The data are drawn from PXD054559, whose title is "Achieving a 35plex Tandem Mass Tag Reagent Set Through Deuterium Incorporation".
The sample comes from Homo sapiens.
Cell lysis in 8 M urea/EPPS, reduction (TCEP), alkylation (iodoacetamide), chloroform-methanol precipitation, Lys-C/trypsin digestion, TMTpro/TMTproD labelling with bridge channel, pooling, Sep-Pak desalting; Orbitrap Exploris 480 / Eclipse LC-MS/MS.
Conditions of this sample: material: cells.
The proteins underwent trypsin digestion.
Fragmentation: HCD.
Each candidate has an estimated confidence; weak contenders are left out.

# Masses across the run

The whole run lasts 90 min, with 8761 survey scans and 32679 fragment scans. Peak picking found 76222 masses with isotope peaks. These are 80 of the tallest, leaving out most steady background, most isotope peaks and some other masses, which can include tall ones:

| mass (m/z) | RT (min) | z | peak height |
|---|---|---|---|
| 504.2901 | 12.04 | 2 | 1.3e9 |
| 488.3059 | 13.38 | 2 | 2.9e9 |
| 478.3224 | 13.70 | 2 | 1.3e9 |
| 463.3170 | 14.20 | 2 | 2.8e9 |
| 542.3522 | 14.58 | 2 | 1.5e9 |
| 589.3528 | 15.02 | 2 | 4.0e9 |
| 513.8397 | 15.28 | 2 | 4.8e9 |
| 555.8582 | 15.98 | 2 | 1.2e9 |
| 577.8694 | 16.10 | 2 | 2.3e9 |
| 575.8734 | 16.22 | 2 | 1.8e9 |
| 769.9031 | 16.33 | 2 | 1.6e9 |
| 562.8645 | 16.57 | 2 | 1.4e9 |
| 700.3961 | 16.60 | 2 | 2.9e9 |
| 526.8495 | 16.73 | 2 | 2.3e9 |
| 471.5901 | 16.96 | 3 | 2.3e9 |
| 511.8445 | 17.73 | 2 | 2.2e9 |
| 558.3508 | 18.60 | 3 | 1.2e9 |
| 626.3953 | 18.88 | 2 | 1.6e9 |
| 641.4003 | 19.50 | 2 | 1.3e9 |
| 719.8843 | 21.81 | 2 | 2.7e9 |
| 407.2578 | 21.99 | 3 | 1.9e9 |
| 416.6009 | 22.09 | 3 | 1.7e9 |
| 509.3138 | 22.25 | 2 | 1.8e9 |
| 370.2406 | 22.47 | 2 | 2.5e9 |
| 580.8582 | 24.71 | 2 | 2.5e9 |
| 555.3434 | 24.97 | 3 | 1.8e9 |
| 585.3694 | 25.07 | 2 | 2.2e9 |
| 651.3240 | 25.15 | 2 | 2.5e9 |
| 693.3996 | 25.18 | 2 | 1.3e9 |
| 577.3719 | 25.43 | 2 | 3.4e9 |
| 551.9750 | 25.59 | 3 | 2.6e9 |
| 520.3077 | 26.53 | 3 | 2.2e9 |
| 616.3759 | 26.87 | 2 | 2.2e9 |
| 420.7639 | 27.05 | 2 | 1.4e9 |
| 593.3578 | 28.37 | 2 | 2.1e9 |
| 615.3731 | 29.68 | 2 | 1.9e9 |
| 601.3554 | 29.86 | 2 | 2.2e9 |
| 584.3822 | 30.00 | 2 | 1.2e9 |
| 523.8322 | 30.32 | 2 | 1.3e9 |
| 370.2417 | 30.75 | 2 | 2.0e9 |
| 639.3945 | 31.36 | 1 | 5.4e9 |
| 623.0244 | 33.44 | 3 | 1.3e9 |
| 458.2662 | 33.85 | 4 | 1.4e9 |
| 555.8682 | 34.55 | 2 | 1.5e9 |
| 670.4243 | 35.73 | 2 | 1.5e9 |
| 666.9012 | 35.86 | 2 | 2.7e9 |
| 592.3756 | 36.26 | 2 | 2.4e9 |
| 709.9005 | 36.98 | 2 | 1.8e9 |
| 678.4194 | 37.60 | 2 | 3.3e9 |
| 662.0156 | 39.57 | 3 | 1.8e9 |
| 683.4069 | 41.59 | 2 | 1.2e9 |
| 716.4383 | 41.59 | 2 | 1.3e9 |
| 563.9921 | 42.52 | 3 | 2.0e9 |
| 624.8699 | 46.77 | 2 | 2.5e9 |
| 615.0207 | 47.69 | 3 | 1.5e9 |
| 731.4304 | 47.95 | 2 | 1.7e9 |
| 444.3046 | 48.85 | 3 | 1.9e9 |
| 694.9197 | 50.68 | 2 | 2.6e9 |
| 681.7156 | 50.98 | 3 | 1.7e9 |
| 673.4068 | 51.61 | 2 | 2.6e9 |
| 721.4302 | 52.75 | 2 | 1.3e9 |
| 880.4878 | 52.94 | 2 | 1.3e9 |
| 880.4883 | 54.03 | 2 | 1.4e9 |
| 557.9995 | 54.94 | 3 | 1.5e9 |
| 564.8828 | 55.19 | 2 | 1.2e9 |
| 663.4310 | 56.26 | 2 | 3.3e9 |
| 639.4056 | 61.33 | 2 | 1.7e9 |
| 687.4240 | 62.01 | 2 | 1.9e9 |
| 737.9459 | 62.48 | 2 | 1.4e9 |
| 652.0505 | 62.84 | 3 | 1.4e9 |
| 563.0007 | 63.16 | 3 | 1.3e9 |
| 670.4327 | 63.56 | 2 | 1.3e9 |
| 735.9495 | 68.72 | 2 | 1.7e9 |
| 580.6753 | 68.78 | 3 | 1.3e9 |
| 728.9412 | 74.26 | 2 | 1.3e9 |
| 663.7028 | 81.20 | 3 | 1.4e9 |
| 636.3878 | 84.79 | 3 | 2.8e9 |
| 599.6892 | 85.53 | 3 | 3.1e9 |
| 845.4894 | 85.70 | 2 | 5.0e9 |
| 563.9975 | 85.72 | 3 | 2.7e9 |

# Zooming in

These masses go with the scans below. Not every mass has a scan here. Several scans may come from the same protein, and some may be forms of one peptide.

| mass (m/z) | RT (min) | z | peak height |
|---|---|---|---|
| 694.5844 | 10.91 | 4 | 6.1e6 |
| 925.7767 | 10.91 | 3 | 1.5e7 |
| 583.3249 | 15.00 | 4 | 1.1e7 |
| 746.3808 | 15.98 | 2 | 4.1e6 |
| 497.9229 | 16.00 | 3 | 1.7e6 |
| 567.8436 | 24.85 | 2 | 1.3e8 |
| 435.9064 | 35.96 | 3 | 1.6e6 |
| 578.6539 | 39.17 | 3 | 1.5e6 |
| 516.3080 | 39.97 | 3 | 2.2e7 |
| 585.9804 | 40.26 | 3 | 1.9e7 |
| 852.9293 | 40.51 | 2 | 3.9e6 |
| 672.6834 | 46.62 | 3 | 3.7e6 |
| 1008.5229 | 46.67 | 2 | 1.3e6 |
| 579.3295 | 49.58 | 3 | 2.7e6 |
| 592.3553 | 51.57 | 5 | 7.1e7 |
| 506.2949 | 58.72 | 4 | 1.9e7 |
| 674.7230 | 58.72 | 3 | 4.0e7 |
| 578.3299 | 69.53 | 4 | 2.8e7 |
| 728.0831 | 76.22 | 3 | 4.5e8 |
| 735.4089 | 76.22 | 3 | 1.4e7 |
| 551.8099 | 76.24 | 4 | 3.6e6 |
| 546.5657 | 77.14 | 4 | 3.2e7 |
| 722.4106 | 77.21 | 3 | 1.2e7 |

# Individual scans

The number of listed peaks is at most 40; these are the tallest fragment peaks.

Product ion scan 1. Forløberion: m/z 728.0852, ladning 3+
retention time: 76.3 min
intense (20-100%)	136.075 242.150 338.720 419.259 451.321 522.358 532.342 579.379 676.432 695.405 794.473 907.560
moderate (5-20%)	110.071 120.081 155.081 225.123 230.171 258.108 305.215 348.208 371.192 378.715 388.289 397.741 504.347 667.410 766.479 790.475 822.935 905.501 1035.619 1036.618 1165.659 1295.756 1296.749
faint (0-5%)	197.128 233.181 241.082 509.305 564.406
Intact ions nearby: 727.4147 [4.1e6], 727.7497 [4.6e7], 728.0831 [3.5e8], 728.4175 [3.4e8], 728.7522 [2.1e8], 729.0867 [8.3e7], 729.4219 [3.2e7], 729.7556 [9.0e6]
Peak identities: 136.08 -> immonium Y; 155.08 -> int PG; 242.15 -> int LQ; 258.11 -> int QE; 305.22 -> cleaved tag; 338.72 -> y4 2+; 371.19 -> int LQE; 419.26 -> b1; 451.32 -> y1; 504.35 -> a2; 522.36 -> y2; 532.34 -> b2; 579.38 -> y3; 667.41 -> a3; 676.43 -> y4; 695.41 -> b3; 766.48 -> a4; 790.48 -> y5; 794.47 -> b4; 905.50 -> y6; 907.56 -> b5; 1035.62 -> b6
Putative peptide: [TMTpro]-NIYVLQELDNPGAK[TMTpro]
Match probability: 0.99

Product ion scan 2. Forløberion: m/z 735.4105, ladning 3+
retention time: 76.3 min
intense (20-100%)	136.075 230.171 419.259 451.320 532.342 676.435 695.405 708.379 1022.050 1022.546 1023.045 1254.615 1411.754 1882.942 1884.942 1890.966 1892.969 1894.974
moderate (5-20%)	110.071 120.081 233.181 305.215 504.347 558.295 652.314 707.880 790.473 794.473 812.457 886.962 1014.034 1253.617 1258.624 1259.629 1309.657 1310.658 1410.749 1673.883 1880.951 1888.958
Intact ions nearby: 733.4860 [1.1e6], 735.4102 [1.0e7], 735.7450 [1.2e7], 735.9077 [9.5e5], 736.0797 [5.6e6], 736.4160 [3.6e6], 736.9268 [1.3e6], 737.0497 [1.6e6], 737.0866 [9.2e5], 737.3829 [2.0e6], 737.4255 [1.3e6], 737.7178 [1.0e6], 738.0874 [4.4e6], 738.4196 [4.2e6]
Against scan 1, the neutral mass is about 21.98 Da heavier. Shared peaks include that scan's b1, b2, b3, b4, y1, y4 and y5.
Peak identities: 136.08 -> immonium Y; 305.22 -> cleaved tag; 419.26 -> b1; 451.32 -> y1; 504.35 -> a2; 532.34 -> b2; 676.44 -> y4; 695.41 -> b3; 790.47 -> y5; 794.47 -> b4; 1022.55 -> y7-H2O; 1410.75 -> y10
Putative peptide: [TMTpro]-NIYVLQELDNPGAK[TMTpro] + a sodium ion in place of a proton (+21.982 Da) (site open)
Match probability: 0.90

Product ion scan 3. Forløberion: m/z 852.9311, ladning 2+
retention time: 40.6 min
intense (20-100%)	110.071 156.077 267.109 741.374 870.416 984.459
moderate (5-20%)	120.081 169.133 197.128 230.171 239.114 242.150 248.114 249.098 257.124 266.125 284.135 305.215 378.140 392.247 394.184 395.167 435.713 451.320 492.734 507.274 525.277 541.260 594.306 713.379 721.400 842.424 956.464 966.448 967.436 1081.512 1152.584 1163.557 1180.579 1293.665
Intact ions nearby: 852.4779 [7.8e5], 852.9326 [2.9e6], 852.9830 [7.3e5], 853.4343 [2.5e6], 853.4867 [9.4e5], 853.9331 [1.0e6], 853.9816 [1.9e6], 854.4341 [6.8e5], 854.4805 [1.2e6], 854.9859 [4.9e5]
Peak identities: 110.07 -> immonium H; 120.08 -> immonium F; 156.08 -> y1; 169.13 -> int PV-CO; 197.13 -> int PV; 242.15 -> int LQ; 257.12 -> int QQ; 266.13 -> y2-H2O; 267.11 -> y2-NH3; 284.14 -> y2; 305.22 -> cleaved tag; 392.25 -> b1; 394.18 -> y3-H2O; 395.17 -> y3-NH3; 507.27 -> b2; 525.28 -> y4; 594.31 -> b3; 713.38 -> a4; 721.40 -> y6; 741.37 -> b4; 842.42 -> a5; 870.42 -> b5; 956.46 -> a6; 966.45 -> b6-H2O; 967.44 -> b6-NH3; 984.46 -> b6; 1081.51 -> b7; 1152.58 -> a8; 1163.56 -> b8-NH3; 1180.58 -> b8; 1293.67 -> b9
Putative peptide: [TMTpro]-SDSFENPVLQQH
Match probability: 0.99

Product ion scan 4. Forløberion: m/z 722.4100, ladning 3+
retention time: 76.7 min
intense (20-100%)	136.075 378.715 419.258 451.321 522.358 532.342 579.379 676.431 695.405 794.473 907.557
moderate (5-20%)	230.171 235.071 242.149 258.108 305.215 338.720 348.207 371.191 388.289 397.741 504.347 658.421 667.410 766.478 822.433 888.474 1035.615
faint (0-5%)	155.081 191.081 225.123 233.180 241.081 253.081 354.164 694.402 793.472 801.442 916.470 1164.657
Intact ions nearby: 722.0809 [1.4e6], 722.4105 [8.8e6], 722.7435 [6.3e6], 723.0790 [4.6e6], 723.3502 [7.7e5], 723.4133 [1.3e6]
Against scan 1, this peptide measures about 17.03 Da lighter. The peaks in common include that scan's b4, b5, b6, y1, y2, y3, y4 and y4 2+. Shifted by that mass: that scan's y6 to 888.47.
Peak identities: 136.08 -> immonium Y; 155.08 -> int PG; 242.15 -> int LQ; 258.11 -> int QE; 305.22 -> cleaved tag; 338.72 -> y4 2+; 371.19 -> int LQE; 378.72 -> y5-NH3 2+; 419.26 -> b1; 451.32 -> y1; 504.35 -> a2; 522.36 -> y2; 532.34 -> b2; 579.38 -> y3; 658.42 -> y4-H2O; 667.41 -> a3; 676.43 -> y4; 695.41 -> b3; 766.48 -> a4; 794.47 -> b4; 888.47 -> y6; 907.56 -> b5; 1035.62 -> b6; 1164.66 -> b7
Putative peptide: [TMTpro]-NIYVLQELDN[Ammonia-loss]PGAK[TMTpro]
Match probability: 0.75
Other candidates: none of these (0.25)

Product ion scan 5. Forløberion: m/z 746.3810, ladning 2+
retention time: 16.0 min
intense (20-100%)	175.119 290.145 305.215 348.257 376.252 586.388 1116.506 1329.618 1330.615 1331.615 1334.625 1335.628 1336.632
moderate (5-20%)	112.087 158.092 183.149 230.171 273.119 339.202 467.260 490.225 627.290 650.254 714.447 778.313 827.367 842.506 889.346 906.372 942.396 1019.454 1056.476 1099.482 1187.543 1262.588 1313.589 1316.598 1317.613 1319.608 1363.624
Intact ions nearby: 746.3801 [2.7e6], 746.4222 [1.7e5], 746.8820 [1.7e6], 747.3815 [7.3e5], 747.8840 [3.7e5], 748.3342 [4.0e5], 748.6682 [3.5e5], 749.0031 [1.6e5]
Peak identities: 112.09 -> immonium R-NH3; 158.09 -> y1-NH3; 175.12 -> y1; 273.12 -> y2-NH3; 290.15 -> y2; 305.22 -> cleaved tag; 339.20 -> int PLQ; 348.26 -> a1; 376.25 -> b1; 467.26 -> int PLQQ; 490.23 -> y4; 586.39 -> b3; 627.29 -> int PLQQC[Carbamidomethyl]; 650.25 -> y5; 714.45 -> b4; 778.31 -> y6; 842.51 -> b5; 889.35 -> y7-NH3; 906.37 -> y7; 1019.45 -> y8; 1099.48 -> y9-NH3; 1116.51 -> y9
Putative peptide: [TMTpro]-APLQQC[Carbamidomethyl]AEDR
Match probability: 0.99

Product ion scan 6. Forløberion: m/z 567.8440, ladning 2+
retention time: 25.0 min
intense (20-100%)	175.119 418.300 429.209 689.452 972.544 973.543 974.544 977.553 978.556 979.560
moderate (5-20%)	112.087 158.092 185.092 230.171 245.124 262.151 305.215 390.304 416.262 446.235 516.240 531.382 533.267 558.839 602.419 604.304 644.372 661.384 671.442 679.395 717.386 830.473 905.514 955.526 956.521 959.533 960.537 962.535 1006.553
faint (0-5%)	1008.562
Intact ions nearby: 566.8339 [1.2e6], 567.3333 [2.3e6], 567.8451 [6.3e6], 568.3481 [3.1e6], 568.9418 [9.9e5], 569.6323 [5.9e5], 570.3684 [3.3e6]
Peak identities: 112.09 -> immonium R-NH3; 158.09 -> y1-NH3; 175.12 -> y1; 245.12 -> y2-NH3; 262.15 -> y2; 305.22 -> cleaved tag; 390.30 -> a1; 418.30 -> b1; 429.21 -> y4-NH3; 446.24 -> y4; 516.24 -> y5-NH3; 531.38 -> b2; 533.27 -> y5; 558.84 -> precursor-H2O 2+; 602.42 -> b3; 604.30 -> y6; 671.44 -> b4-H2O; 689.45 -> b4; 717.39 -> y7
Putative peptide: [TMTpro]-LLASPSSR
Match probability: 0.99

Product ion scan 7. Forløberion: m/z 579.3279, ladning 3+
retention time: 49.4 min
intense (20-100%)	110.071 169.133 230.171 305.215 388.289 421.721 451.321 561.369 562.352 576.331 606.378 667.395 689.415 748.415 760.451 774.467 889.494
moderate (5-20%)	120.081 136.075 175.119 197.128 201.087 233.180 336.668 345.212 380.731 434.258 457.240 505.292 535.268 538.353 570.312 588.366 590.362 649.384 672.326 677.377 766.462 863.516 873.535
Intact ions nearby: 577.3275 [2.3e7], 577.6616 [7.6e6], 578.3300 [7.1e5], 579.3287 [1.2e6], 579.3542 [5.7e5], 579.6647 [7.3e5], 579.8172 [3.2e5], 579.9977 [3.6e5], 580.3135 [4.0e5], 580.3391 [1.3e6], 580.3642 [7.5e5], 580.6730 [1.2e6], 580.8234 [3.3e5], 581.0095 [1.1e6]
Peak identities: 201.09 -> int AE; 305.22 -> cleaved tag; 434.26 -> b1; 451.32 -> y1; 505.29 -> b2; 562.35 -> y2; 576.33 -> b3; 677.38 -> y3; 689.42 -> b4; 748.42 -> y4; 760.45 -> b5; 889.49 -> b6
Putative peptide: [TMTpro]-EAALAEVADE[Dehydrated]K[TMTpro]
Match probability: 0.85
Other candidates: none of these (0.15)

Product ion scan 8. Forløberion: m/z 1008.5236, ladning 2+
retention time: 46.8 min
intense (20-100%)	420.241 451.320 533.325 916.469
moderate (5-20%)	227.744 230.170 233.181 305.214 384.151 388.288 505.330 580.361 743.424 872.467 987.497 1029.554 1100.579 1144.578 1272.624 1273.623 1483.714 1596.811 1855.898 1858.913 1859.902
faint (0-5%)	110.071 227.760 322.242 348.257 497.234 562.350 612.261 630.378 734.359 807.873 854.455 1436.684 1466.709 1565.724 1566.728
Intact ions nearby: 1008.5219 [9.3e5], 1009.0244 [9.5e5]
Peak identities: 305.21 -> cleaved tag; 384.15 -> int PNGD; 420.24 -> b1; 451.32 -> y1; 497.23 -> int PNGDI; 505.33 -> a2; 533.33 -> b2; 562.35 -> y2-H2O; 580.36 -> y2; 612.26 -> int PNGDID; 630.38 -> b3; 743.42 -> y3; 854.46 -> y4-H2O; 872.47 -> y4; 916.47 -> b6; 987.50 -> y5; 1029.55 -> b7; 1100.58 -> y6; 1144.58 -> b8; 1272.62 -> y8; 1273.62 -> b9; 1436.68 -> b10; 1483.71 -> y10; 1565.72 -> b11; 1566.73 -> b11 13C; 1596.81 -> y11
Putative peptide: [TMTpro]-DLPNGDIDEYEK[TMTpro]
Match probability: 0.99

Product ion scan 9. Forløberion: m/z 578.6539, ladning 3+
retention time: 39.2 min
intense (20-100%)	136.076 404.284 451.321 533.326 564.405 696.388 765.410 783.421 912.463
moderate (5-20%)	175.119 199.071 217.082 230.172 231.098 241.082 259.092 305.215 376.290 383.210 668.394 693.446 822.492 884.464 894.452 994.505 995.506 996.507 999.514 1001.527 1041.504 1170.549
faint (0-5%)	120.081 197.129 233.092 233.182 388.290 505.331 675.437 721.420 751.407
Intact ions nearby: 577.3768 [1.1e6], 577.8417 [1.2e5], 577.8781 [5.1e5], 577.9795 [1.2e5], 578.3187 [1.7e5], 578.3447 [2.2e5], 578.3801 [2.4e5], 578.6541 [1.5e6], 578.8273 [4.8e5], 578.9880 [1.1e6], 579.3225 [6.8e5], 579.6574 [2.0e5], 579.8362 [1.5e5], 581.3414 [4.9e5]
Peak identities: 136.08 -> immonium Y; 199.07 -> int SE-H2O; 217.08 -> int SE; 231.10 -> int EE-CO; 241.08 -> int EE-H2O; 259.09 -> int EE; 305.22 -> cleaved tag; 376.29 -> a1; 404.28 -> b1; 451.32 -> y1; 505.33 -> a2; 533.33 -> b2; 564.41 -> y2; 668.39 -> a3; 675.44 -> y3-H2O; 693.45 -> y3; 696.39 -> b3; 765.41 -> b4-H2O; 783.42 -> b4; 822.49 -> y4; 884.46 -> a5; 894.45 -> b5-H2O; 912.46 -> b5; 1041.50 -> b6; 1170.55 -> b7
Putative peptide: [TMTpro]-VEYSEEELK[TMTpro]
Match probability: 0.99

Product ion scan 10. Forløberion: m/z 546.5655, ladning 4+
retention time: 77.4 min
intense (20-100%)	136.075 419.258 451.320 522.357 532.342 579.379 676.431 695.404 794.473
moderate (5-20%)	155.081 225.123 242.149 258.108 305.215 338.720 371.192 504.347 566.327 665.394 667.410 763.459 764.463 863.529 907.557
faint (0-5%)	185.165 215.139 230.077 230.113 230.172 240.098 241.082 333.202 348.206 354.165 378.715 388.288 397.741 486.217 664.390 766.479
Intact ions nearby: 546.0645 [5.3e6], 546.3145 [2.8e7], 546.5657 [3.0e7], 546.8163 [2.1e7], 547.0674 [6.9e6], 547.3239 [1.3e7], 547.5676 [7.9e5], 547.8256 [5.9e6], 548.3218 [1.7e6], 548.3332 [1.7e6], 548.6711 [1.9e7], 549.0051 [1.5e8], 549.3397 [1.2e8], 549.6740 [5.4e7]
Peak identities: 136.08 -> immonium Y; 155.08 -> int PG; 230.08 -> int DN; 230.11 -> int QE-CO; 240.10 -> int QE-H2O; 242.15 -> int LQ; 258.11 -> int QE; 305.22 -> cleaved tag; 338.72 -> y4 2+; 371.19 -> int LQE; 419.26 -> b1; 451.32 -> y1; 486.22 -> int QELD; 504.35 -> a2; 522.36 -> y2; 532.34 -> b2; 579.38 -> y3; 667.41 -> a3; 676.43 -> y4; 695.40 -> b3; 766.48 -> a4; 794.47 -> b4; 907.56 -> b5
Putative peptide: [TMTpro]-NIYVLQELDNPGAK[TMTpro] at M+1
Match probability: 0.98

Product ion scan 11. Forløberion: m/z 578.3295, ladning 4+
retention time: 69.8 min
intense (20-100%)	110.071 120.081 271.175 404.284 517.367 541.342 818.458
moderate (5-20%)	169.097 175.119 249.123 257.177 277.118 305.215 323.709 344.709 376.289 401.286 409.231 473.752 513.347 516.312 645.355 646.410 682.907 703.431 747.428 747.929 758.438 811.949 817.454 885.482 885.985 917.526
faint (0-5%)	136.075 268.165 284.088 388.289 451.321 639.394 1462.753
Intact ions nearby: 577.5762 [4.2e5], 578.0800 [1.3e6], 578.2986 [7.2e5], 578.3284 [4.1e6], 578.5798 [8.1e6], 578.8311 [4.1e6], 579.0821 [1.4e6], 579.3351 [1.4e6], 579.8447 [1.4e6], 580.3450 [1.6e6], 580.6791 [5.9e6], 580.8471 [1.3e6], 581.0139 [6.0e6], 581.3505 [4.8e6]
Peak identities: 110.07 -> immonium H; 120.08 -> immonium F; 175.12 -> y1; 249.12 -> int FE-CO; 271.18 -> b2 2+; 277.12 -> int FE; 305.22 -> cleaved tag; 344.71 -> b3 2+; 376.29 -> a1; 401.29 -> y3; 404.28 -> b1; 409.23 -> b4 2+; 473.75 -> b5 2+; 513.35 -> a2; 516.31 -> y4; 541.34 -> b2; 639.39 -> y8 2+; 645.36 -> y5; 682.91 -> y9 2+; 747.43 -> y10 2+; 747.93 -> y10 2+ 13C; 758.44 -> y6; 811.95 -> y11 2+; 817.45 -> b4; 885.48 -> y12 2+; 885.99 -> y12 2+ 13C
Putative peptide: [TMTpro]-VHFEESSK[TMTpro]LEDLLR
Match probability: 0.99

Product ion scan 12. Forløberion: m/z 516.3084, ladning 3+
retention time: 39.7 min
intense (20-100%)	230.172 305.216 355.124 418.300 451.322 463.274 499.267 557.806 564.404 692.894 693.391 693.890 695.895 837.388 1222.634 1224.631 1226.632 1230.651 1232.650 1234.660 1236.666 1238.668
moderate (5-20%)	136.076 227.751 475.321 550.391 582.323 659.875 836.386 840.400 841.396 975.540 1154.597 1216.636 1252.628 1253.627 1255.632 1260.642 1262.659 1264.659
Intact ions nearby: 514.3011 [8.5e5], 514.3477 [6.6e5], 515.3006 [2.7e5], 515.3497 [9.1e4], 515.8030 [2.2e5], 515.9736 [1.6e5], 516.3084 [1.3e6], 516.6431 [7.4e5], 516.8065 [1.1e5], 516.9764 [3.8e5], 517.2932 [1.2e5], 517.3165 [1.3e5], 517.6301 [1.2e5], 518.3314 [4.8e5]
Peak identities: 305.22 -> cleaved tag; 418.30 -> b1; 451.32 -> y1; 475.32 -> b2; 550.39 -> y2
Putative peptide: [TMTpro]-LGVTANDVK[TMTpro] with a sodium ion in place of a proton (+21.982 Da); the site is not settled
Match probability: 0.40
Other candidates: none of these (0.60)

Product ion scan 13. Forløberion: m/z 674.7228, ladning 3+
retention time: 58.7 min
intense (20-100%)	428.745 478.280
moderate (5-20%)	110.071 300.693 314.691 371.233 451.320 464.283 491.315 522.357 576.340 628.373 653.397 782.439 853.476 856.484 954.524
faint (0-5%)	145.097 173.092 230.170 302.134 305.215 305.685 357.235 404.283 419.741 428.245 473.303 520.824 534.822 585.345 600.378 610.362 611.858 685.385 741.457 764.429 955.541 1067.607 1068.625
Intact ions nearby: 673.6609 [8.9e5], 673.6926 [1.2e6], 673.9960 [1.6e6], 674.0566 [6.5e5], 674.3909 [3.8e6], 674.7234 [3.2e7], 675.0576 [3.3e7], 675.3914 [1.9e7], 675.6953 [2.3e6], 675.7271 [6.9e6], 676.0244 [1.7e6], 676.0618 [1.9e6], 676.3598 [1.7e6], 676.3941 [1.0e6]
Peak identities: 110.07 -> immonium H; 145.10 -> int TA-CO; 173.09 -> int TA; 302.13 -> int TAE; 305.22 -> cleaved tag; 305.69 -> b3-H2O 2+; 314.69 -> b3 2+; 371.23 -> b4 2+; 404.28 -> b1; 419.74 -> b5-H2O 2+; 428.75 -> b5 2+; 451.32 -> y1; 473.30 -> b2-H2O; 478.28 -> b6 2+; 491.32 -> b2; 522.36 -> y2; 534.82 -> b7 2+; 576.34 -> b8-H2O 2+; 585.35 -> b8 2+; 600.38 -> a3; 610.36 -> b3-H2O; 611.86 -> b9-H2O 2+; 628.37 -> b3; 653.40 -> y3; 685.39 -> b10 2+; 741.46 -> b4; 764.43 -> y4-H2O; 782.44 -> y4; 853.48 -> y5; 856.48 -> b5; 954.52 -> y6; 1067.61 -> y7
Putative peptide: [TMTpro]-VSHIDVITAEMAK[TMTpro]
Match probability: 0.99

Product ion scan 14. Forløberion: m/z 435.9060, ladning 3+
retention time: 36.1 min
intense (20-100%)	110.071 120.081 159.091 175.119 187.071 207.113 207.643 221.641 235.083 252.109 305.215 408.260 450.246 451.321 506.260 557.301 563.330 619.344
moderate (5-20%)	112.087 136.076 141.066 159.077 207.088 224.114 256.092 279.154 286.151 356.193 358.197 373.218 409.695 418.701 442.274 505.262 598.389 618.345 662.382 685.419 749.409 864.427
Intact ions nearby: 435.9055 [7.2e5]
Peak identities: 110.07 -> immonium H; 112.09 -> immonium R-NH3; 120.08 -> immonium F; 159.09 -> immonium W; 175.12 -> y1; 221.64 -> b1 2+; 279.15 -> b2 2+; 286.15 -> y2-NH3; 305.22 -> cleaved tag; 442.27 -> b1; 450.25 -> y3; 557.30 -> b2; 563.33 -> y4; 749.41 -> y5
Putative peptide: [TMTpro]-HDWLFQR
Match probability: 0.99

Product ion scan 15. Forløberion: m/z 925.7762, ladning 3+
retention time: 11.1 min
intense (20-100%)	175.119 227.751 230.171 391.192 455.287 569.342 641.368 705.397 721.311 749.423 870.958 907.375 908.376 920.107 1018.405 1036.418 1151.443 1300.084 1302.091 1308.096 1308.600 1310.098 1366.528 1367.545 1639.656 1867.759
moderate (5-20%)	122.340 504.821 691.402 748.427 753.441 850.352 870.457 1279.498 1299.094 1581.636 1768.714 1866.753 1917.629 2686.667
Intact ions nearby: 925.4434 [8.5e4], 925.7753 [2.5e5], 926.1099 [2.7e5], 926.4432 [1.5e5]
Peak identities: 175.12 -> y1; 391.19 -> y3; 455.29 -> b3 2+; 504.82 -> b4 2+; 569.34 -> b5 2+; 641.37 -> b7 2+; 705.40 -> b8 2+; 721.31 -> y7; 850.35 -> y8; 870.46 -> b11 2+; 870.96 -> b11 2+ 13C; 907.38 -> y9; 908.38 -> y9 13C; 920.11 -> precursor-NH3 3+; 1018.41 -> y10-H2O; 1036.42 -> y10; 1151.44 -> y11; 1279.50 -> y12; 1366.53 -> y13; 1581.64 -> y15; 1866.75 -> y18; 1867.76 -> y18 13C
Putative peptide: [TMTpro]-K[TMTpro]GDVEGSQSQDEGEGSGESER
Match probability: 0.99

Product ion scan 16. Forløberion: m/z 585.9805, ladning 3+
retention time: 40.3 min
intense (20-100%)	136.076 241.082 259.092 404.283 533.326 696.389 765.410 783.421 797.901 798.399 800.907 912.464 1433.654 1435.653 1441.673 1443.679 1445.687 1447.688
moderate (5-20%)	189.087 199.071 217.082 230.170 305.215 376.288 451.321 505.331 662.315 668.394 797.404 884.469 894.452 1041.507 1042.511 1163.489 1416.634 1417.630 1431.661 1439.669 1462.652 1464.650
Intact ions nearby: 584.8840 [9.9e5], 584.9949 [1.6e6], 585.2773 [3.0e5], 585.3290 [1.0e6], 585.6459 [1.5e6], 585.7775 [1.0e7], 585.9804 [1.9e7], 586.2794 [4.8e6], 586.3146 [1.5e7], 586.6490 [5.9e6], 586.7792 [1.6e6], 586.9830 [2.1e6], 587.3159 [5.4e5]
Against scan 9, this peptide measures about 21.98 Da heavier. The peaks in common include scan 9's b1, b2, b3, b4, b5 and y1.
Peak identities: 136.08 -> immonium Y; 189.09 -> int SE-CO; 199.07 -> int SE-H2O; 217.08 -> int SE; 305.22 -> cleaved tag; 376.29 -> a1; 404.28 -> b1; 451.32 -> y1; 505.33 -> a2; 533.33 -> b2; 668.39 -> a3; 696.39 -> b3; 765.41 -> b4-H2O; 783.42 -> b4; 884.47 -> a5; 894.45 -> b5-H2O; 912.46 -> b5
Putative peptide: [TMTpro]-VEYSEEELK[TMTpro] with a sodium ion in place of a proton (+21.982 Da); the site is not settled
Match probability: 0.90

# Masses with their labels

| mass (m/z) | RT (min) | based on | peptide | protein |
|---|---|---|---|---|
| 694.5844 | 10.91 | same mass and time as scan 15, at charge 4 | [TMTpro]-K[TMTpro]GDVEGSQSQDEGEGSGESER | SMC3 |
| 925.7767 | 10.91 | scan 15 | [TMTpro]-K[TMTpro]GDVEGSQSQDEGEGSGESER | SMC3 |
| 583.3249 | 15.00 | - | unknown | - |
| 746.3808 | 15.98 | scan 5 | [TMTpro]-APLQQC[Carbamidomethyl]AEDR | NCAPH |
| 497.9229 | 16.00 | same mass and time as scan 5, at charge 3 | [TMTpro]-APLQQC[Carbamidomethyl]AEDR | NCAPH |
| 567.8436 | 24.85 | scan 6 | [TMTpro]-LLASPSSR | NCAPH |
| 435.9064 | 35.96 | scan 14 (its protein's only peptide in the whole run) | [TMTpro]-HDWLFQR | ALPK1 (rests on one peptide) |
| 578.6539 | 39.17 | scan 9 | [TMTpro]-VEYSEEELK[TMTpro] | XRCC6 |
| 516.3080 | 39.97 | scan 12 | [TMTpro]-LGVTANDVK[TMTpro], carrying a sodium ion in place of a proton (+21.982 Da) at an undetermined site (only a guess) | MDH1, if the peptide is right |
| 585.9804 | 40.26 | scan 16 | [TMTpro]-VEYSEEELK[TMTpro] with a sodium ion in place of a proton (+21.982 Da); the site is not settled | XRCC6 |
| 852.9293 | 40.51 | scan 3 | [TMTpro]-SDSFENPVLQQH | XRCC6 |
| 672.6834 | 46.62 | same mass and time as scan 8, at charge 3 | [TMTpro]-DLPNGDIDEYEK[TMTpro] | DDX50 |
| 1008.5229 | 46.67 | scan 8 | [TMTpro]-DLPNGDIDEYEK[TMTpro] | DDX50 |
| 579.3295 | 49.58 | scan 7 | [TMTpro]-EAALAEVADE[Dehydrated]K[TMTpro] | NCAPH |
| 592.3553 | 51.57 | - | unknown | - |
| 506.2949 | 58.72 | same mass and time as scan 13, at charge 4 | [TMTpro]-VSHIDVITAEMAK[TMTpro] | SMC3 |
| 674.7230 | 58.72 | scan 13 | [TMTpro]-VSHIDVITAEMAK[TMTpro] | SMC3 |
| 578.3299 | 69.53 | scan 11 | [TMTpro]-VHFEESSK[TMTpro]LEDLLR | XRCC6 |
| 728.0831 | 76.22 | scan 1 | [TMTpro]-NIYVLQELDNPGAK[TMTpro] | XRCC6 |
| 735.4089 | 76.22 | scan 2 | [TMTpro]-NIYVLQELDNPGAK[TMTpro] + a sodium ion in place of a proton (+21.982 Da) (site open) | XRCC6 |
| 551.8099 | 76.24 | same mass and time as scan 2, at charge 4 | [TMTpro]-NIYVLQELDNPGAK[TMTpro] with a sodium ion in place of a proton (+21.982 Da); the site is not settled | XRCC6 |
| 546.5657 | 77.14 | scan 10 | [TMTpro]-NIYVLQELDNPGAK[TMTpro] at M+1 | XRCC6 |
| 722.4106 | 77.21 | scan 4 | [TMTpro]-NIYVLQELDN[Ammonia-loss]PGAK[TMTpro] (uncertain) | XRCC6, if the peptide is right |

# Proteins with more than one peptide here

- Scans 1, 2, 3, 9, 10, 11 and 16: 4 peptides of X-ray repair cross-complementing protein 6 (XRCC6, P12956). These scans cover residues 101-114, 231-244, 475-486 and 557-565 of its 609 residues. Scan 4 may belong here too.
- Scans 5, 6 and 7: 3 peptides of Condensin complex subunit 2 (NCAPH, Q15003). These scans cover residues 84-91, 304-313 and 675-685 of its 741 residues.
- Scans 13 and 15: 2 peptides of Structural maintenance of chromosomes protein 3 (SMC3, Q9UQE7). These scans cover residues 1059-1079 and 1195-1207 of its 1217 residues.